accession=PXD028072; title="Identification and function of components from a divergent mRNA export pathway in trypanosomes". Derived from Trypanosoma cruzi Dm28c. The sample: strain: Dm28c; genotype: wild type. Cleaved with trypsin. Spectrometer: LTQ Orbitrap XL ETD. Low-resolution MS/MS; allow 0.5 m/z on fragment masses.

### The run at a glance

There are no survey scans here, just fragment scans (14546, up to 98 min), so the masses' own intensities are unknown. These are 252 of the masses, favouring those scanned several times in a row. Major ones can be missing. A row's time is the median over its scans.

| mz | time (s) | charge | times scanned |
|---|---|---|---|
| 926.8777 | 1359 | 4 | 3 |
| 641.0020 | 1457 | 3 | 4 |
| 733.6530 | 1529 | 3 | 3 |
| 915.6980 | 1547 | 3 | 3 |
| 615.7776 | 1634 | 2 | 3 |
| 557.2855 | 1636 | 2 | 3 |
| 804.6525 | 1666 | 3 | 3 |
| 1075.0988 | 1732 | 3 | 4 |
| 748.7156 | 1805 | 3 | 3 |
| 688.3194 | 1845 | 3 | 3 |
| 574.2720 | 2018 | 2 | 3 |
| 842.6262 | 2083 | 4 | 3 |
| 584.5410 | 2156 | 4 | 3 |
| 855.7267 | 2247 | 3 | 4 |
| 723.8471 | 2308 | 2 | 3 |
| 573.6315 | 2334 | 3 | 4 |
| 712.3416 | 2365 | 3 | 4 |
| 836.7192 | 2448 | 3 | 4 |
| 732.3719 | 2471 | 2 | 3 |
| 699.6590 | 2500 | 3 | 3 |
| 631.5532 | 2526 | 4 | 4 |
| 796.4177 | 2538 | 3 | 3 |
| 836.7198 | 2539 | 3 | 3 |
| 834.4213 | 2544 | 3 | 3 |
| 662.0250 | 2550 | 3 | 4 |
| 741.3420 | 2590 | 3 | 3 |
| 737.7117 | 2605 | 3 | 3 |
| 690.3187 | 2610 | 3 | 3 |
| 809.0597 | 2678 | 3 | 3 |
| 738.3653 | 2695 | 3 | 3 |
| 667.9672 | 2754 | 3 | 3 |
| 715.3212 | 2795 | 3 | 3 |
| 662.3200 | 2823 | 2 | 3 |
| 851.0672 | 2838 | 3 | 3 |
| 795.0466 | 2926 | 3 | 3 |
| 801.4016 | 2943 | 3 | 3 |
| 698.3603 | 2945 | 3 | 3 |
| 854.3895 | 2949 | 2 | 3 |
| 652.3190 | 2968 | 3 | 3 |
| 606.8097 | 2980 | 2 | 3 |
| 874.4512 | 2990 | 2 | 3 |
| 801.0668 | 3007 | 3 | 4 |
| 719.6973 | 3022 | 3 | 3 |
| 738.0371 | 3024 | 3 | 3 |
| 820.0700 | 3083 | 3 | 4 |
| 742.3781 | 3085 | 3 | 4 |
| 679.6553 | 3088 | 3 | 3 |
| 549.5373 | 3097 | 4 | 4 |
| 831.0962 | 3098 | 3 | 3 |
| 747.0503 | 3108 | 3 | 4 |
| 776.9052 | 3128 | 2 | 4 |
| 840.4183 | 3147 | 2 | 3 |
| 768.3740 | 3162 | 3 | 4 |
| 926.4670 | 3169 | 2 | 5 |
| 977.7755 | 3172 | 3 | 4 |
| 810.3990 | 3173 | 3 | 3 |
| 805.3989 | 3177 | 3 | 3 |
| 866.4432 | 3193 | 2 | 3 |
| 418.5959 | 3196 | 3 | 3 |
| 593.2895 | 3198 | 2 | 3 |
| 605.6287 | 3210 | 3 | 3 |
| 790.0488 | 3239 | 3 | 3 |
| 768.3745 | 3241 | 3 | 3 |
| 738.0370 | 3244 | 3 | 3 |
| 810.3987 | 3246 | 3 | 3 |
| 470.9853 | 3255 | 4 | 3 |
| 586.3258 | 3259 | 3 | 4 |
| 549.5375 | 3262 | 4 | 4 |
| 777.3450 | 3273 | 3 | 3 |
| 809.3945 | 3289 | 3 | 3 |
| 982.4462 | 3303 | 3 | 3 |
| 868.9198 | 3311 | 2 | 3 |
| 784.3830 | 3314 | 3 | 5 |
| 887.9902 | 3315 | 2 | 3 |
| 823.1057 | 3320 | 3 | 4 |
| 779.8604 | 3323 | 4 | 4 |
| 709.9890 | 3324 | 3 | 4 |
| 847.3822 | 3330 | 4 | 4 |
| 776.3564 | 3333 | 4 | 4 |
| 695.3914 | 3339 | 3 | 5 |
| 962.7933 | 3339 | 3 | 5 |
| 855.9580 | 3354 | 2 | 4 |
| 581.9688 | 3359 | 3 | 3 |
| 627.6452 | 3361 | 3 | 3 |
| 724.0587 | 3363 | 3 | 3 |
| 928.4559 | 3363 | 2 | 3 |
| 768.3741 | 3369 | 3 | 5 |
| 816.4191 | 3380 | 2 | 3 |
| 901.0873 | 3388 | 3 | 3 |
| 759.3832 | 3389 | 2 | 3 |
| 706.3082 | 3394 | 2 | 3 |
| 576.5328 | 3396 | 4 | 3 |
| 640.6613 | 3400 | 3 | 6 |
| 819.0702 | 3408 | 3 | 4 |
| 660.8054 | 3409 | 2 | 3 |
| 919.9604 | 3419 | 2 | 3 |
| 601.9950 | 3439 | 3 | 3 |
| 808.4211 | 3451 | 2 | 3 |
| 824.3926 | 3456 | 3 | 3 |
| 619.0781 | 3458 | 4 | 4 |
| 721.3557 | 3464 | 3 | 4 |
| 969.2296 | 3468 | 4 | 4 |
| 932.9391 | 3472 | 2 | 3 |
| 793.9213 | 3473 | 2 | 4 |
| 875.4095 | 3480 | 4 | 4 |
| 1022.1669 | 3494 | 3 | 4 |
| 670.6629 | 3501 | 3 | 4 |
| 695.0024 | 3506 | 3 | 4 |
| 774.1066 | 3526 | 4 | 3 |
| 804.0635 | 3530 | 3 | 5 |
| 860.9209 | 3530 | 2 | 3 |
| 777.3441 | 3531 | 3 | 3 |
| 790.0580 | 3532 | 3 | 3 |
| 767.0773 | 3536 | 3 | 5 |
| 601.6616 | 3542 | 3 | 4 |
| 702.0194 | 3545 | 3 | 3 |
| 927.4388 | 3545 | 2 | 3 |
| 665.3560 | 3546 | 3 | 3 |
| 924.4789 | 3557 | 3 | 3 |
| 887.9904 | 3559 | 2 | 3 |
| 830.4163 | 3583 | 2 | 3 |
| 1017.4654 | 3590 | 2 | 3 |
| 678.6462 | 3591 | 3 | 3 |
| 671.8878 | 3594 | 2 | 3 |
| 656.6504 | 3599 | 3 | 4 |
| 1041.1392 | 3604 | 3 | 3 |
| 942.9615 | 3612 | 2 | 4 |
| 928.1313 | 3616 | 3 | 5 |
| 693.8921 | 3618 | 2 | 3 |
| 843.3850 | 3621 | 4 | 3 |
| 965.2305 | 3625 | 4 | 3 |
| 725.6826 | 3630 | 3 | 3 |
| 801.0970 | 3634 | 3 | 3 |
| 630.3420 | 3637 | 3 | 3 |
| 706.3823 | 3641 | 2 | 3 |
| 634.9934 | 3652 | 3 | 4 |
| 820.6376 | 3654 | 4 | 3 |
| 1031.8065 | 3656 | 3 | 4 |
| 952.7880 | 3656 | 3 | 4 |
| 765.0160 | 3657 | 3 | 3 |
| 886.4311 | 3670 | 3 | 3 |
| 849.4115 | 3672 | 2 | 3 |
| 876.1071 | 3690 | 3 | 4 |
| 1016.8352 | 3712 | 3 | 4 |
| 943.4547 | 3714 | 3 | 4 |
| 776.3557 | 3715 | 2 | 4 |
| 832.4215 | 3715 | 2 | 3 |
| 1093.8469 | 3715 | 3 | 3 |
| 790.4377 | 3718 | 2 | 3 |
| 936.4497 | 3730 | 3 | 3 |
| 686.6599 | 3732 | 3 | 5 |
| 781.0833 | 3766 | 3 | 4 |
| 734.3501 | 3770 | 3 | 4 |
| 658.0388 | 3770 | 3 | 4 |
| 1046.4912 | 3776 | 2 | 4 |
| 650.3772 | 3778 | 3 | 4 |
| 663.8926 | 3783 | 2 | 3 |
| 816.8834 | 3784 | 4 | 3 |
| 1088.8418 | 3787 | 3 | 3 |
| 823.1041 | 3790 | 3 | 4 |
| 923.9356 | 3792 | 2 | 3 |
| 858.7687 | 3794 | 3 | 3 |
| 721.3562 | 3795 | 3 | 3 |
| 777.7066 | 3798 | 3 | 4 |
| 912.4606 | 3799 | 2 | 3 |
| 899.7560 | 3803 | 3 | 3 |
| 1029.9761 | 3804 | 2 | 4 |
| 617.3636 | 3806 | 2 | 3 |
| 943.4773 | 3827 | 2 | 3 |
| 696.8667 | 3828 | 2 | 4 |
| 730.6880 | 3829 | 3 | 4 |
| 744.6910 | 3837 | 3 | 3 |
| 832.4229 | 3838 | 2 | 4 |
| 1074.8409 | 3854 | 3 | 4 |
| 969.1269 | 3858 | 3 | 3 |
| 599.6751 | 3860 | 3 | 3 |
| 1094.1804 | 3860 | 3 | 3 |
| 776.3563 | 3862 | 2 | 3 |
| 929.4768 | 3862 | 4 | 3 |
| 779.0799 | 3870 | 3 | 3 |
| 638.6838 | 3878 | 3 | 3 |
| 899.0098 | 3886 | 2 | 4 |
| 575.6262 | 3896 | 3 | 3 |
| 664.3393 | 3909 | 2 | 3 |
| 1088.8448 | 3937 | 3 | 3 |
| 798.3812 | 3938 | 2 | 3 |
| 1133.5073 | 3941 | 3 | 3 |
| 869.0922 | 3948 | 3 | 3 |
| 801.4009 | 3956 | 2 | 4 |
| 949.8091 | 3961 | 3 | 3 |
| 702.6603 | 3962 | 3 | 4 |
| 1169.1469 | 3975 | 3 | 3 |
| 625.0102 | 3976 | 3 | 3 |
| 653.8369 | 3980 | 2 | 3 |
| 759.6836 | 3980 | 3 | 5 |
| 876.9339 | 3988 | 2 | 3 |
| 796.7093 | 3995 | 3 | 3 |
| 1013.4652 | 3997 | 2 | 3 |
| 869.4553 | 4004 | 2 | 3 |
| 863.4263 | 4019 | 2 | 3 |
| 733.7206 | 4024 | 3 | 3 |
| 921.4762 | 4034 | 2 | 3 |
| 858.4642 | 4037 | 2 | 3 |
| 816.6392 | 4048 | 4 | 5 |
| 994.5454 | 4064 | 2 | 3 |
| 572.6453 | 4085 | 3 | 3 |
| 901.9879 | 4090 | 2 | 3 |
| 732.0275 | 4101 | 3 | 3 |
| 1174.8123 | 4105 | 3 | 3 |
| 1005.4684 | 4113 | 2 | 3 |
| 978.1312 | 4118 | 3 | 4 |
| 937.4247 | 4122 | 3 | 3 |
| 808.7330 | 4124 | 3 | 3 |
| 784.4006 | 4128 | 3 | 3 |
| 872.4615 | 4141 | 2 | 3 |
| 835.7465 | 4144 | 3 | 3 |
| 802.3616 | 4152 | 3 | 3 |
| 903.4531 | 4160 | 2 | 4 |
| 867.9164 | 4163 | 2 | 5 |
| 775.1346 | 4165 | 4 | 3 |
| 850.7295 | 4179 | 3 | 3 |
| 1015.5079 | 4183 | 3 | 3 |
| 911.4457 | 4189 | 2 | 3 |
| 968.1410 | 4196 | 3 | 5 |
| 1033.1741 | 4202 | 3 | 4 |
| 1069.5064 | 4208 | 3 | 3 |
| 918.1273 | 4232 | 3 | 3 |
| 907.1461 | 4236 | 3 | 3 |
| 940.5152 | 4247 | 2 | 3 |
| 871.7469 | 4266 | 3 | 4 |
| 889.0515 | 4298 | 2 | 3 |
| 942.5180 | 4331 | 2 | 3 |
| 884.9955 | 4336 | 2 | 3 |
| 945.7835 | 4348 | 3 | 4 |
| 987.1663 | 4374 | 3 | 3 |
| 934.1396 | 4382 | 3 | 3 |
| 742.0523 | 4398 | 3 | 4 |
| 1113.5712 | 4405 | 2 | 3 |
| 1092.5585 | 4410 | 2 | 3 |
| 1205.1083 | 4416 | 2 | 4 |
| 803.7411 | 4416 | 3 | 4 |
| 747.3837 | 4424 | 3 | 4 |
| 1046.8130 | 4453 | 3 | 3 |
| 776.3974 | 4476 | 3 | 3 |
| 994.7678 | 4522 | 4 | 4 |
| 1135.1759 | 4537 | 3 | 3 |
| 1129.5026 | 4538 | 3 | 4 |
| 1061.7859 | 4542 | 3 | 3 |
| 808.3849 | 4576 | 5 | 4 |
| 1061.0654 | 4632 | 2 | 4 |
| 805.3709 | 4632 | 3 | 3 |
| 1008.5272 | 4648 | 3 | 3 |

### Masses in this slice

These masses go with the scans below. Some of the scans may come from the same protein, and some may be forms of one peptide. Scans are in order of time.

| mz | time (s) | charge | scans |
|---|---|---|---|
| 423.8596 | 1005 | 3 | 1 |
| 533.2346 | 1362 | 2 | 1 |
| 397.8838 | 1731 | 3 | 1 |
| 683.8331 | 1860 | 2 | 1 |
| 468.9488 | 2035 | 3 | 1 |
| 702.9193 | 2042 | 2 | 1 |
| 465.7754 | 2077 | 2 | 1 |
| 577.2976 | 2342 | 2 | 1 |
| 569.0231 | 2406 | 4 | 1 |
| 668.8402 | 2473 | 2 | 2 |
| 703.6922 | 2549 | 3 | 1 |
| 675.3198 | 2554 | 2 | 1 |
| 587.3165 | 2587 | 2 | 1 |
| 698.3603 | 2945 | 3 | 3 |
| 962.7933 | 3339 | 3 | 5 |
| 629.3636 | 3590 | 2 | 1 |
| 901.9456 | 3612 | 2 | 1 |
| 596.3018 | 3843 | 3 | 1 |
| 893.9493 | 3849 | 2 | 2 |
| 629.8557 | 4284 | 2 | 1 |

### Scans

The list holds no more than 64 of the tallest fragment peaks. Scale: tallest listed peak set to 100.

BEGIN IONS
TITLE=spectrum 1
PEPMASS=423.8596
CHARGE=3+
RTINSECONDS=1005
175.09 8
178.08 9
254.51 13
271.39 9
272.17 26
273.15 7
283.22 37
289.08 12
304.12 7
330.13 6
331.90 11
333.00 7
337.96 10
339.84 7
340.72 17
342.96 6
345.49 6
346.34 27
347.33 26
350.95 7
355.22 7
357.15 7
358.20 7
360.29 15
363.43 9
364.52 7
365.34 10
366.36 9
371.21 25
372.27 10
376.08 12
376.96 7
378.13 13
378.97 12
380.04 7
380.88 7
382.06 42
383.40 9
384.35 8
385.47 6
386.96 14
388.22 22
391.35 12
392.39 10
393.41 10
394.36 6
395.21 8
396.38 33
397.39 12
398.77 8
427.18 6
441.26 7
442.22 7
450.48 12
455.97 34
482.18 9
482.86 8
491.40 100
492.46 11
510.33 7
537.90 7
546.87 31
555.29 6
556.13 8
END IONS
Leading candidate: C(cam)QATEDGHVPR (prob. 99%)
Labelled peaks:
ion	m/z
y1	175.09
y2	272.17
y5^2+	283.22
b2	289.08
y6^2+	340.72
y3	371.21
b7^2+	382.06
b8^2+	450.48
y8^2+	455.97
y9^2+	491.40
y10^2+	555.29

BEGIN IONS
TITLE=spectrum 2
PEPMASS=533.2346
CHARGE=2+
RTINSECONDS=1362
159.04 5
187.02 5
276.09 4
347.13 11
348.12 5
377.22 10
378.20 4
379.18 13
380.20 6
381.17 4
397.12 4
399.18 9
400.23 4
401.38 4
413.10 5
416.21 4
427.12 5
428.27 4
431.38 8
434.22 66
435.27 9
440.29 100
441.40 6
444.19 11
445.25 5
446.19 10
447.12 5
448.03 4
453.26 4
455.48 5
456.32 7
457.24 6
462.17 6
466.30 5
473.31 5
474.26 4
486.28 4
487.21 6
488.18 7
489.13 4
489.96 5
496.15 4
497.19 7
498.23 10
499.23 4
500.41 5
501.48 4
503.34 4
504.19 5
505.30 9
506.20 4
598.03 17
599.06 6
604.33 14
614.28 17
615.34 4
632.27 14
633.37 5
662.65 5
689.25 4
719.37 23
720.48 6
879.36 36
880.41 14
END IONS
Leading candidate: SVC(cam)DAVGSDR (prob. 99%)
Labelled peaks:
ion	m/z
a2	159.04
b3	347.13
y3	377.22
y4-H2O	416.21
y8-H2O^2+	431.38
y4	434.22
y4 iso1	435.27
y8^2+	440.29
b4-H2O	444.19
b4	462.17
y6	604.33
b6-H2O	614.28
b6-H2O iso1	615.34
b6	632.27
b6 iso1	633.37
b7	689.25
y7	719.37
y7 iso1	720.48
y8	879.36
y8 iso1	880.41

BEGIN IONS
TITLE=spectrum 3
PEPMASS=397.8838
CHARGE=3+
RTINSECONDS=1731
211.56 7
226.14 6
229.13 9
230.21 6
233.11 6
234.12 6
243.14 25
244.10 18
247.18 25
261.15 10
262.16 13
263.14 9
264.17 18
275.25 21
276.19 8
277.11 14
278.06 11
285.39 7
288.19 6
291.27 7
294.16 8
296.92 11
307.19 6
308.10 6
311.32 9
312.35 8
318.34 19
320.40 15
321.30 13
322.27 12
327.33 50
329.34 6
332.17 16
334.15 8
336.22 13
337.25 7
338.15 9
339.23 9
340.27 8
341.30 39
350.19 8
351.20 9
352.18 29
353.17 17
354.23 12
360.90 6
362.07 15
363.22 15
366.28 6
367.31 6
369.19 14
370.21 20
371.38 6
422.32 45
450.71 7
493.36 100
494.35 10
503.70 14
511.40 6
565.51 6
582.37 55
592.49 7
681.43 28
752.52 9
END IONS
Leading candidate: EGKVDAVAFGAK (prob. 99%)
Labelled peaks:
ion	m/z
y3	275.25
y6^2+	296.92
y7^2+	332.17
b7-H2O^2+	341.30
b7^2+	350.19
y4	422.32
y5	493.36
y5 iso1	494.35
y10^2+	503.70
b5-H2O	511.40
b6-H2O	582.37
y6	592.49

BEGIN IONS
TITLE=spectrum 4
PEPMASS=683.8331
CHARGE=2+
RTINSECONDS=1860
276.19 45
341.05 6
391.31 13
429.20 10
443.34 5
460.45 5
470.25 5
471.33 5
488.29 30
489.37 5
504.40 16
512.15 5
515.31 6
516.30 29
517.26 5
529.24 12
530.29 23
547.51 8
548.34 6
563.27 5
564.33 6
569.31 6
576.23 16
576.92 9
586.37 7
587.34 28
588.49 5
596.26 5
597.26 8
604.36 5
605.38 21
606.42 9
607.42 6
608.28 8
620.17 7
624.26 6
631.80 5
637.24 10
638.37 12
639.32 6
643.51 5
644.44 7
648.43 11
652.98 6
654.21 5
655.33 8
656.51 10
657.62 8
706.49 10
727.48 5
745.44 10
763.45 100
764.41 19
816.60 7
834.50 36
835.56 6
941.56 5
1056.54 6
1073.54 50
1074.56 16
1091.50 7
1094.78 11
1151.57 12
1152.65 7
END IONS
Leading candidate: QSGPYAGTTIDTR (prob. 99%)
Labelled peaks:
ion	m/z
y2	276.19
y3	391.31
y4	504.40
b5-H2O	515.31
b5-NH3	516.30
b5-NH3 iso1	517.26
y11^2+ or a6	576.23
b6-H2O	586.37
b6-NH3 or y5-H2O	587.34
b6	604.36
y5	605.38
y5 iso1	606.42
b7-NH3	644.44
y6	706.49
b8-NH3 or y7-H2O	745.44
y7	763.45
y7 iso1	764.41
y8-H2O	816.60
y8	834.50
y8 iso1	835.56
b11-H2O	1073.54
b11	1091.50
y10	1094.78
y11	1151.57
y11 iso1	1152.65

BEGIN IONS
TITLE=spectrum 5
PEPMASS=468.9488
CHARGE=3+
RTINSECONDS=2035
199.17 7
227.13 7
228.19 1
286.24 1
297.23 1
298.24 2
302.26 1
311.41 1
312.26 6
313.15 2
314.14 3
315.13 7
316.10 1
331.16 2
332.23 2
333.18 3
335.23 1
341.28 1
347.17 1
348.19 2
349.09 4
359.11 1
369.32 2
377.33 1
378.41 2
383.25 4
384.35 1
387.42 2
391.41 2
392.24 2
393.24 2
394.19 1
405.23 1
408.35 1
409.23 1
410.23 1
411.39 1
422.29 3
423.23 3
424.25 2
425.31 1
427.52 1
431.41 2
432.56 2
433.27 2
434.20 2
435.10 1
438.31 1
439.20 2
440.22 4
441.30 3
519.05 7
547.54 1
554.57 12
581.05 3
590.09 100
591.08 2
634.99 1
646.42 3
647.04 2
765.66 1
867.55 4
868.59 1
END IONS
Leading candidate: LLAASAIPIKDHR (prob. 99%)
Labelled peaks:
ion	m/z
a2	199.17
b2	227.13
y2	312.26
y6^2+	383.25
y9^2+	519.05
y10^2+	554.57
y11^2+	590.09
y12^2+	646.42

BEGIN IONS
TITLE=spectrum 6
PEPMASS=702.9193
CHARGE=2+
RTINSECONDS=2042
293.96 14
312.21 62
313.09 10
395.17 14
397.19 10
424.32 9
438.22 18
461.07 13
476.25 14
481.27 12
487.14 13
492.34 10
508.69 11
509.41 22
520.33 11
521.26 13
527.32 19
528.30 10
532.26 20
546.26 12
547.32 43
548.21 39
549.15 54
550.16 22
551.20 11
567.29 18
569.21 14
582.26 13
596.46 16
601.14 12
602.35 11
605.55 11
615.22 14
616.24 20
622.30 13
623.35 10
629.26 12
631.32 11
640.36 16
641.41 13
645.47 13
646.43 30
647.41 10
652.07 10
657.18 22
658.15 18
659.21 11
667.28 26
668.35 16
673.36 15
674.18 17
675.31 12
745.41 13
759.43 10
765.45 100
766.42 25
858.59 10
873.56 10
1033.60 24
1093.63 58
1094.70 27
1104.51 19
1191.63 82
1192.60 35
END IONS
Leading candidate: LLAASAIPIKDHR (prob. 99%)
Labelled peaks:
ion	m/z
y2	312.21
b5-H2O	438.22
b6	527.32
b11^2+	547.32
b7-H2O	622.30
b7	640.36
y12^2+	646.43
y5	668.35
y6	765.45
y6 iso1	766.42
b11	1093.63
b11 iso1	1094.70

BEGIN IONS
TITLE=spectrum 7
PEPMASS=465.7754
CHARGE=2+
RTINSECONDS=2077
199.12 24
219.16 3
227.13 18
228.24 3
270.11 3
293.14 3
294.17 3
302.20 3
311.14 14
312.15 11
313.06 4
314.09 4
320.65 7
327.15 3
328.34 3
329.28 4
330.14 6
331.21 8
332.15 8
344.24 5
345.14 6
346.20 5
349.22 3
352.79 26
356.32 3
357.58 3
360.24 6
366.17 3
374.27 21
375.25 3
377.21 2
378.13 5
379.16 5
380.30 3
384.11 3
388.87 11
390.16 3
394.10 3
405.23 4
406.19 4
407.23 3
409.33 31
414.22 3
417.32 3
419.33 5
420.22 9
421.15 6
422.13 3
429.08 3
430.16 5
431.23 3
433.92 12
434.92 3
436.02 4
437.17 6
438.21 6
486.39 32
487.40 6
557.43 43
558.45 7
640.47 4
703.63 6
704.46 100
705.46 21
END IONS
Leading candidate: IIM(ox)APLTR (prob. 98%)
Labelled peaks:
ion	m/z
a2	199.12
b2	227.13
y6^2+	352.79
b3-H2O	356.32
b3	374.27
b3 iso1	375.25
y7^2+	409.33
y4	486.39
y4 iso1	487.40
y5	557.43
y5 iso1	558.45
y6	704.46
y6 iso1	705.46

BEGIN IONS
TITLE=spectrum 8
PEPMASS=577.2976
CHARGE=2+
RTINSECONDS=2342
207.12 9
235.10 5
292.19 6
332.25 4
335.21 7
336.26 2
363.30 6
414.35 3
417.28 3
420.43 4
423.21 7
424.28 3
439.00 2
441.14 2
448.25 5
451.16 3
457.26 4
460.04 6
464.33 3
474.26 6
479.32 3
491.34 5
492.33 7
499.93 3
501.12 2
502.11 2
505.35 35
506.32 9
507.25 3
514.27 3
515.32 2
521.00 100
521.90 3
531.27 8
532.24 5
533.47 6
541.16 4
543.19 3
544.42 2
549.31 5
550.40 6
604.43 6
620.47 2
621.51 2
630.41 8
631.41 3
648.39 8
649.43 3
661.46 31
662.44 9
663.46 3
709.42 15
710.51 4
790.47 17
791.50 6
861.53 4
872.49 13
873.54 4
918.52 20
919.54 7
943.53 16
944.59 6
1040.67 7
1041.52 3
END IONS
Leading candidate: IPAYFAASGEK (prob. 98%)
Labelled peaks:
ion	m/z
a4	417.28
y4	420.43
y5-NH3	474.26
y5	491.34
y10^2+	521.00
y7	709.42
y7 iso1	710.51
y8	872.49
y8 iso1	873.54
y9	943.53
y9 iso1	944.59
y10	1040.67
y10 iso1	1041.52

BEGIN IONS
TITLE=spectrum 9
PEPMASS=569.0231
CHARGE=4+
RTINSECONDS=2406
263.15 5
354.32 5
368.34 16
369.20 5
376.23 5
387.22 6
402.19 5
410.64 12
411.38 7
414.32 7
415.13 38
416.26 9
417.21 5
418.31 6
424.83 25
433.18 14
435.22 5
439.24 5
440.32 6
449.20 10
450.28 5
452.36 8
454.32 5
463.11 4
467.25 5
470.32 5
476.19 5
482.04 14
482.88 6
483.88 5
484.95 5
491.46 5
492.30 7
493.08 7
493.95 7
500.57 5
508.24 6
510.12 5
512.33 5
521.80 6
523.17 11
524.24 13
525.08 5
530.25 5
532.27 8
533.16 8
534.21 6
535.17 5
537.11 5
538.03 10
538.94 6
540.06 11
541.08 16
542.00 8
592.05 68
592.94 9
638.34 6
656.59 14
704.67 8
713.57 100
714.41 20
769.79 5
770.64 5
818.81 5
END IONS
Leading candidate: AQHDWPLNEPRPETYYTR (prob. 99%)
Labelled peaks:
ion	m/z
b6^2+	368.34
b7^2+	424.83
y3	439.24
b11^3+	449.20
b4	452.36
b8^2+	482.04
y9^2+	592.05
b5	638.34
y10^2+	656.59
y11^2+	713.57

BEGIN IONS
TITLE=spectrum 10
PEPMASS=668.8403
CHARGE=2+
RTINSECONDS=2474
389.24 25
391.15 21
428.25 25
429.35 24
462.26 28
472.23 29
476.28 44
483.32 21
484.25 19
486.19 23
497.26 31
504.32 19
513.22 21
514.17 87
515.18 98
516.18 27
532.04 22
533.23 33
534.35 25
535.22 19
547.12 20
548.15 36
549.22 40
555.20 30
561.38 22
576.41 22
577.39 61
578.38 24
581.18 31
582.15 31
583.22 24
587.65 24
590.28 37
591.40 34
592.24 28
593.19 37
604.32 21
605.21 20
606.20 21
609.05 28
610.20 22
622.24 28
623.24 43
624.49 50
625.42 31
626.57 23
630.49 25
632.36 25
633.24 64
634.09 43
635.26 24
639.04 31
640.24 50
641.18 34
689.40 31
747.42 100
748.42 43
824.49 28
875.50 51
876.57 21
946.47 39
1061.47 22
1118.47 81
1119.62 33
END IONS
Leading candidate: AFGDAQVATSLEK (prob. 99%)
Labelled peaks:
ion	m/z
y3	389.24
b4	391.15
b5	462.26
y4	476.28
y5	577.39
y5 iso1	578.38
b6	590.28
y12^2+	633.24
b7	689.40
y7	747.42
y7 iso1	748.42
y8	875.50
y8 iso1	876.57
y9	946.47
y10 or b11	1061.47
y11	1118.47
y11 iso1	1119.62

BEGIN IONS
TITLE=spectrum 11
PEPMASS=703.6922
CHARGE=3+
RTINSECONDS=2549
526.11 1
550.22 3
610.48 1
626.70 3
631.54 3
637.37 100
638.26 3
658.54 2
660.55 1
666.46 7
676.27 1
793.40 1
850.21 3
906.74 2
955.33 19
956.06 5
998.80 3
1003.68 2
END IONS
Leading candidate: ISPLNGVHGM(ox)IDSNPEALTK (prob. 90%)
Labelled peaks:
ion	m/z
y18^3+ or y12-H2O^2+	637.37
y6	658.54
y16^2+	850.21
y17^2+	906.74
y18^2+	955.33
y19^2+	998.80

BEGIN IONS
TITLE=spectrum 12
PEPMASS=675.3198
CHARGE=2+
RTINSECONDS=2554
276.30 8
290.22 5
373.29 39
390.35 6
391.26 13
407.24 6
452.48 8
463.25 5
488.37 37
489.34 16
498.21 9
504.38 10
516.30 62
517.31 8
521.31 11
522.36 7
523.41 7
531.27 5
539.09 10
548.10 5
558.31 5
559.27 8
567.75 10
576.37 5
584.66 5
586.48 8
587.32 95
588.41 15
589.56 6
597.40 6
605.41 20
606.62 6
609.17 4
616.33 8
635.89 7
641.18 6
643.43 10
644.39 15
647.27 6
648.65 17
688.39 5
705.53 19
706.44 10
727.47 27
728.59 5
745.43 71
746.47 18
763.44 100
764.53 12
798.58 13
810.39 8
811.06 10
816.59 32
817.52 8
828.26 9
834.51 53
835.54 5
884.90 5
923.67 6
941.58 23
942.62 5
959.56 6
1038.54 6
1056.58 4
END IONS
Compared with scan 4, this peptide measures about 17.03 Da lighter. The peaks in common include scan 4's y2, y3, y4, y5, y6, y7 and y8. Shifted by that mass: that scan's b6 to 587.32.
Leading candidate: (pyro)-QSGPYAGTTIDTR (prob. 99%)
Labelled peaks:
ion	m/z
y2	276.30
y3-H2O or y7-H2O^2+	373.29
y3	391.26
a5	488.37
b5-H2O	498.21
y4	504.38
b5	516.30
b5 iso1	517.31
y11^2+	576.37
b6	587.32
y5	605.41
a7	616.33
b7	644.39
y6-H2O	688.39
y6	706.44
b8-H2O	727.47
b8-H2O iso1	728.59
b8	745.43
y7	763.44
y7 iso1	764.53
y8	834.51
y8 iso1	835.54
b10-H2O	941.58
b10	959.56
b11-H2O	1056.58

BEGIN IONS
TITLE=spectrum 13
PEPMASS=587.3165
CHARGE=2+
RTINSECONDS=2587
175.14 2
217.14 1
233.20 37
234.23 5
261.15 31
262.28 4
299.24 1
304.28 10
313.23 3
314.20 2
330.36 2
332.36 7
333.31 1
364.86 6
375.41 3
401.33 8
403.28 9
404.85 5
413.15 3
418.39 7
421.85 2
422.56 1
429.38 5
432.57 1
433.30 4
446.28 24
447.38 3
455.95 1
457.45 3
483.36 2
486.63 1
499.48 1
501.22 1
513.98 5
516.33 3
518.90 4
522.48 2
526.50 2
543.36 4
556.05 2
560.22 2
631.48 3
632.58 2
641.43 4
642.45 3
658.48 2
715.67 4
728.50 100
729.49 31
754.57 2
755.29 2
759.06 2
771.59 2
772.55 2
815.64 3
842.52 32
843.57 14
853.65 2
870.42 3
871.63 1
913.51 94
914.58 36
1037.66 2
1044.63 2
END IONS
Leading candidate: FIANPDLVER (prob. 99%)
Labelled peaks:
ion	m/z
y1	175.14
a2	233.20
b2	261.15
a3 or y2	304.28
b3	332.36
y6^2+	364.86
y3	403.28
a4	418.39
y7^2+	421.85
b4-NH3	429.38
b4	446.28
b4 iso1	447.38
y8^2+	457.45
y9^2+	513.98
y4	516.33
b5	543.36
y5	631.48
b6-NH3	641.43
y6	728.50
y6 iso1	729.49
y7	842.52
y7 iso1	843.57
b8-NH3	853.65
b8	870.42
y8	913.51
y8 iso1	914.58

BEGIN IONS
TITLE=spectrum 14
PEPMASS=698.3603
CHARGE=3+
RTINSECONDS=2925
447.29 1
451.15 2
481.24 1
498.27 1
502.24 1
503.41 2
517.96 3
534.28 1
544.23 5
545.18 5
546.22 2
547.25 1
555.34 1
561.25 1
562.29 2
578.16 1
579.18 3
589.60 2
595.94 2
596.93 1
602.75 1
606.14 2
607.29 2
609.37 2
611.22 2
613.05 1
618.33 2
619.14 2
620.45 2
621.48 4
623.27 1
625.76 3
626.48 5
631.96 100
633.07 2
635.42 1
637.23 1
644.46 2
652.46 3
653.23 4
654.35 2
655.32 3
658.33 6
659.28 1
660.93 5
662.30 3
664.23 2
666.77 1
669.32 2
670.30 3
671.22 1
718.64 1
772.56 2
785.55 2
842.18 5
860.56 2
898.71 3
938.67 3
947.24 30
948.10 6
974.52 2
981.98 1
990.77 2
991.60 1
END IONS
Relative to scan 11, this peptide measures about 16.00 Da lighter. The peaks in common include scan 11's y6. Shifted by that mass, divided by the ion's charge: that scan's y17^2+ to 898.71, y18^2+ to 947.24.
Leading candidate: ISPLNGVHGMIDSNPEALTK (prob. 99%)
Labelled peaks:
ion	m/z
y18^3+	631.96
b13-H2O^2+	652.46
y6	658.33
y6 iso1	659.28
y17^2+	898.71
y18^2+	947.24

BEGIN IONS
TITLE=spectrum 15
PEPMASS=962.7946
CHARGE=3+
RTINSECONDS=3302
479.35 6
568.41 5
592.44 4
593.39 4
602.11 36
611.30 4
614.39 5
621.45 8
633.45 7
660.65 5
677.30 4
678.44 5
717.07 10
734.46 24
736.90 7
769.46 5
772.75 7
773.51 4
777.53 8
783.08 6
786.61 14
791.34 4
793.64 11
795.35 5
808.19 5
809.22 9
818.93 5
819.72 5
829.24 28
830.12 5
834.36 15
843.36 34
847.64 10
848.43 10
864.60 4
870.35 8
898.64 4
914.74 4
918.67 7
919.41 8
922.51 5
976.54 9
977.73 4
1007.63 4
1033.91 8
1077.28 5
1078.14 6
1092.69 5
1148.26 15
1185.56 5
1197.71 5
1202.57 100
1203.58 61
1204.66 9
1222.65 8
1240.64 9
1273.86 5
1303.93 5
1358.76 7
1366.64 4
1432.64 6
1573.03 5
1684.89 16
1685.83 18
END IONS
Leading candidate: IPAYFAASGEKETYGVPEELTDDEVR (prob. 99%)
Labelled peaks:
ion	m/z
b11^2+	568.41
b5	592.44
y10^2+	602.11
y16-H2O^3+	621.45
y5	633.45
b7 or y6	734.46
b15^2+	793.64
b16-H2O^2+ or b16-NH3^2+	834.36
b16^2+	843.36
y7	847.64
y8	976.54
y8 iso1	977.73
b10	1007.63
y21^2+	1148.26
y10	1202.57
y10 iso1	1203.58
y12	1358.76
b16	1684.89
b16 iso1	1685.83

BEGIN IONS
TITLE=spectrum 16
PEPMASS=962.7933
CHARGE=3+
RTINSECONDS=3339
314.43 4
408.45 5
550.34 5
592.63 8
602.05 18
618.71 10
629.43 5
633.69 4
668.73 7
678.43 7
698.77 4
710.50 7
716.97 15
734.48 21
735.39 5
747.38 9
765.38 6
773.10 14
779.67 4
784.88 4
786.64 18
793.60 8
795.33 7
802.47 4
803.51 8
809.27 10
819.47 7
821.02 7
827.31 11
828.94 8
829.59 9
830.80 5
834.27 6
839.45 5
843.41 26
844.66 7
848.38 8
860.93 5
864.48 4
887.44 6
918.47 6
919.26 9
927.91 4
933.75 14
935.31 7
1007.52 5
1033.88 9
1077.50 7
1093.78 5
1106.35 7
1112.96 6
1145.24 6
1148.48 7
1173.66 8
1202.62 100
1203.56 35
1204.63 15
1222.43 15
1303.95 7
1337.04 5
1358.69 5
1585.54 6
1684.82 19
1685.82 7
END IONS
Same precursor as scan 15. The peaks in common include that scan's b10, b16, b16^2+, y10, y10^2+ and y12.
Leading candidate: IPAYFAASGEKETYGVPEELTDDEVR (prob. 90%)
Labelled peaks:
ion	m/z
y10^2+	602.05
y6 or b7	734.48
y7-H2O	829.59
b16^2+	843.41
b10	1007.52
y18^2+	1033.88
y10	1202.62
y10 iso1	1203.56
y12	1358.69
b16	1684.82
b16 iso1	1685.82

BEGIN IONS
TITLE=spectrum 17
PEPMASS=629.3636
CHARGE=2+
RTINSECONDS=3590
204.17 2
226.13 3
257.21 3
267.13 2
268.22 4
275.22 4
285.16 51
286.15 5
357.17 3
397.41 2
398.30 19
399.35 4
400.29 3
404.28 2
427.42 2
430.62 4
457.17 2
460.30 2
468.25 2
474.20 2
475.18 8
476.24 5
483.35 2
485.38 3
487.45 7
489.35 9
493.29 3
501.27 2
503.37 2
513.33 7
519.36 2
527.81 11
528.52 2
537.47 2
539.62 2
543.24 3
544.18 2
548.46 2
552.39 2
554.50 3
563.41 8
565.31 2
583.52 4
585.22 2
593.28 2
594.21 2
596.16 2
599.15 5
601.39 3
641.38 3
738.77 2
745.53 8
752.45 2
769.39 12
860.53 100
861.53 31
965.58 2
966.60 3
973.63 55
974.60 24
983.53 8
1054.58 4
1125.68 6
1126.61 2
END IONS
Leading candidate: NGIIPLFVEGAK (prob. 98%)
Labelled peaks:
ion	m/z
b3-H2O	267.13
b3-NH3	268.22
y3	275.22
b3	285.16
b4	398.30
b4 iso1	399.35
y4	404.28
y5-H2O	485.38
y9^2+	487.45
y5	503.37
y11-H2O^2+	563.41
y7-H2O	745.53
y8	860.53
y8 iso1	861.53
b9-H2O	965.58
b9-NH3	966.60
y9	973.63
y9 iso1	974.60
b9	983.53
y11-H2O	1125.68

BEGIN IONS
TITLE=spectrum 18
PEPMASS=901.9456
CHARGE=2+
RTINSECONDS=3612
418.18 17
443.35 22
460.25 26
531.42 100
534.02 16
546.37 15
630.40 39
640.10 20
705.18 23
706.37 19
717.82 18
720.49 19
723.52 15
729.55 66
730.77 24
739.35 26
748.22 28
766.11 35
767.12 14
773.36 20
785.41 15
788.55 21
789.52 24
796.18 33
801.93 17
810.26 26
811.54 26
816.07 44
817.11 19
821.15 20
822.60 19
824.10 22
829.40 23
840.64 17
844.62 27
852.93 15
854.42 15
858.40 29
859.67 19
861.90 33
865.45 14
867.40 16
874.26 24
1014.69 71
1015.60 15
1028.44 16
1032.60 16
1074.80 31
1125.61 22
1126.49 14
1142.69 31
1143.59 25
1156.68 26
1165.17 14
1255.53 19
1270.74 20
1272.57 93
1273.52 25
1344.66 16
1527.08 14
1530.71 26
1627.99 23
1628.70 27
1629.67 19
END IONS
Leading candidate: GDM(ox)VNQQIGDVVAWVR (prob. 98%)
Labelled peaks:
ion	m/z
y3-NH3	443.35
y3	460.25
y4	531.42
y5	630.40
y6	729.55
b7	789.52
y14^2+	816.07
y7	844.62
y9	1014.69
y9 iso1	1015.60
b10	1074.80
y10-NH3	1125.61
y10-NH3 iso1	1126.49
y10	1142.69
y10 iso1	1143.59
b11-NH3	1156.68
y11	1270.74
b12	1272.57
b12 iso1	1273.52
b15	1628.70
b15 iso1	1629.67

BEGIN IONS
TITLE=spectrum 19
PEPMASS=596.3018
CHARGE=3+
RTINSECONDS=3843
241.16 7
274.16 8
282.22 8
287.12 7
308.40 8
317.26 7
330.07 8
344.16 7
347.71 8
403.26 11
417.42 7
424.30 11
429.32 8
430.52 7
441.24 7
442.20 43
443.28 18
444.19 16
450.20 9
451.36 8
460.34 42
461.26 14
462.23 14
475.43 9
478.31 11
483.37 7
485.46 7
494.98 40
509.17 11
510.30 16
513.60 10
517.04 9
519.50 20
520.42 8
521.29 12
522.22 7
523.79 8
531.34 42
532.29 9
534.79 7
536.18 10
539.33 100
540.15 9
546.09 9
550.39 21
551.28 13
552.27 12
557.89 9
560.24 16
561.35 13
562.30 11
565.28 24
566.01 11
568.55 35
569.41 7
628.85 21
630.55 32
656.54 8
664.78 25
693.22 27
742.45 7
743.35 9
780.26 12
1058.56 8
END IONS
Relative to scan 18, the neutral mass is about 15.99 Da lighter. Recurring here: scan 18's y3, y4 and y5. Shifted by that mass: that scan's b10 to 1058.56.
Leading candidate: GDMVNQQIGDVVAWVR (prob. 99%)
Labelled peaks:
ion	m/z
y2	274.16
b4	403.26
y3-H2O or y8-H2O^2+	442.20
y3	460.34
y3 iso1	461.26
y4	531.34
y4 iso1	532.29
b12^2+	628.85
y5	630.55
b13^2+	664.78
y12^2+	693.22
y13^2+	742.45
b10	1058.56

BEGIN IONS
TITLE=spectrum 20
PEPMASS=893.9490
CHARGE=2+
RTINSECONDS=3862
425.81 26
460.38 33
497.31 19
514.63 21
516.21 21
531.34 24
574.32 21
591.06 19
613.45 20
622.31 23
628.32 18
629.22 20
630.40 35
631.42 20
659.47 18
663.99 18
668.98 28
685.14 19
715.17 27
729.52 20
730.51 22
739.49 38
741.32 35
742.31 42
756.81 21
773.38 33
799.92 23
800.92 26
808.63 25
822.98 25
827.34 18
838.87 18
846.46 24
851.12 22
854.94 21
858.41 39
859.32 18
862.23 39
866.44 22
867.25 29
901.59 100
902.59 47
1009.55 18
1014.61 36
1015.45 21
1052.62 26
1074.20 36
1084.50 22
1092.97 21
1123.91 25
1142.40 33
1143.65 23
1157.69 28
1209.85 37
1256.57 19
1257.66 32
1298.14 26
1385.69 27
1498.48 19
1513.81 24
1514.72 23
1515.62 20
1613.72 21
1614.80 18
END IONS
Same neutral mass as scan 19, at another charge and at about the same time. Shared peaks include scan 19's y3, y4, y5 and y13^2+.
Leading candidate: GDMVNQQIGDVVAWVR (prob. 99%)
Labelled peaks:
ion	m/z
y3	460.38
y4	531.34
y5-NH3	613.45
b6-NH3	628.32
y5	630.40
y6	729.52
y13^2+	742.31
b7	773.38
y8	901.59
y8 iso1	902.59
y9	1014.61
y9 iso1	1015.45
y10	1142.40
b11	1157.69
b12	1256.57
b14	1513.81
b14 iso1	1514.72

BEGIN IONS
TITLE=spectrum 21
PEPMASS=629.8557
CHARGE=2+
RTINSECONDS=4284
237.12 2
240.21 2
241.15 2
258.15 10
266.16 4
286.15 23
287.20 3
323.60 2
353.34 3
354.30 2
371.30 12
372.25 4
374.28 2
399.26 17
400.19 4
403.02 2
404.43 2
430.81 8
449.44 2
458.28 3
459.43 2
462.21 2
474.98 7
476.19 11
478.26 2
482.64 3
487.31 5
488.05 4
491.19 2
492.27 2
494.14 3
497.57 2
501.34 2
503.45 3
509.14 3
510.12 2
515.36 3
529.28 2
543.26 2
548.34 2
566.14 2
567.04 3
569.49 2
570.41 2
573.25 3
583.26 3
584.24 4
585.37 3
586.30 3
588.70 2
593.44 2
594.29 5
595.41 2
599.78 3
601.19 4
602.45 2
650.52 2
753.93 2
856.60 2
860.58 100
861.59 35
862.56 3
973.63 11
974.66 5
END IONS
Leading candidate: DGIIPLFVEGAK (prob. 90%)
Labelled peaks:
ion	m/z
a3 or y3-NH3	258.15
b3	286.15
a4	371.30
b4	399.26
b4 iso1	400.19
y8^2+	430.81
y9^2+	487.31
y5	503.45
y6	650.52
y8	860.58
y8 iso1	861.59
y9	973.63
y9 iso1	974.66

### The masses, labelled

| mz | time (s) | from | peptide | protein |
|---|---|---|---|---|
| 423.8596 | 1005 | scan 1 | C(cam)QATEDGHVPR | Prostaglandin F2alpha synthase (V5BT91) |
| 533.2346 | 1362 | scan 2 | SVC(cam)DAVGSDR | Prostaglandin F2alpha synthase (V5BT91) |
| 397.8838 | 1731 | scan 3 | EGKVDAVAFGAK | Prostaglandin F2alpha synthase (V5BT91) |
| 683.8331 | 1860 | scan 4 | QSGPYAGTTIDTR | Prostaglandin F2alpha synthase (V5BT91) |
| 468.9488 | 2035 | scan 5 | LLAASAIPIKDHR | Prostaglandin F2alpha synthase (V5BT91) |
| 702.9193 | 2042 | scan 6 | LLAASAIPIKDHR | Prostaglandin F2alpha synthase (V5BT91) |
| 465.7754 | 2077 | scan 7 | IIM(ox)APLTR | Prostaglandin F2alpha synthase (V5BT91) |
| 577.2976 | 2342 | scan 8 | IPAYFAASGEK | Prostaglandin F2alpha synthase (V5BT91) |
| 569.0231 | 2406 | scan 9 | AQHDWPLNEPRPETYYTR | Prostaglandin F2alpha synthase (V5BT91) |
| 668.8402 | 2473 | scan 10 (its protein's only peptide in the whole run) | AFGDAQVATSLEK | peptide-methionine (S)-S-oxide reductase (V5BTN0) (rests on one peptide) |
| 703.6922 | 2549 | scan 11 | ISPLNGVHGM(ox)IDSNPEALTK | Prostaglandin F2alpha synthase (V5BT91) |
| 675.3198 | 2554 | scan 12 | (pyro)-QSGPYAGTTIDTR | Prostaglandin F2alpha synthase (V5BT91) |
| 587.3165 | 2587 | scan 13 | FIANPDLVER | Prostaglandin F2alpha synthase (V5BT91) |
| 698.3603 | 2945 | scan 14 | ISPLNGVHGMIDSNPEALTK | Prostaglandin F2alpha synthase (V5BT91) |
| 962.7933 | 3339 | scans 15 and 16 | IPAYFAASGEKETYGVPEELTDDEVR | Prostaglandin F2alpha synthase (V5BT91) |
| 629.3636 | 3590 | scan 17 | NGIIPLFVEGAK | Prostaglandin F2alpha synthase (V5BT91) |
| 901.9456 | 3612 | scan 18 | GDM(ox)VNQQIGDVVAWVR | Prostaglandin F2alpha synthase (V5BT91) |
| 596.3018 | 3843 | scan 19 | GDMVNQQIGDVVAWVR | Prostaglandin F2alpha synthase (V5BT91) |
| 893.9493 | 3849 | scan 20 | GDMVNQQIGDVVAWVR | Prostaglandin F2alpha synthase (V5BT91) |
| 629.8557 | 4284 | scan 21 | DGIIPLFVEGAK | Prostaglandin F2alpha synthase (V5BT91) (or a close relative) |

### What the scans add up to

- Scans 1, 2, 3, 4, 5, 6, 7, 8, 9, 11, 12, 13, 14, 15, 16, 17, 18, 19, 20 and 21: 14 peptides of Prostaglandin F2alpha synthase (TCDM_00059, V5BT91). These scans cover residues 22-40, 131-181, 214-226, 236-245, 250-269, 288-303 and 327-366 of its 379 residues. 1 of the peptides could also come from a close relative.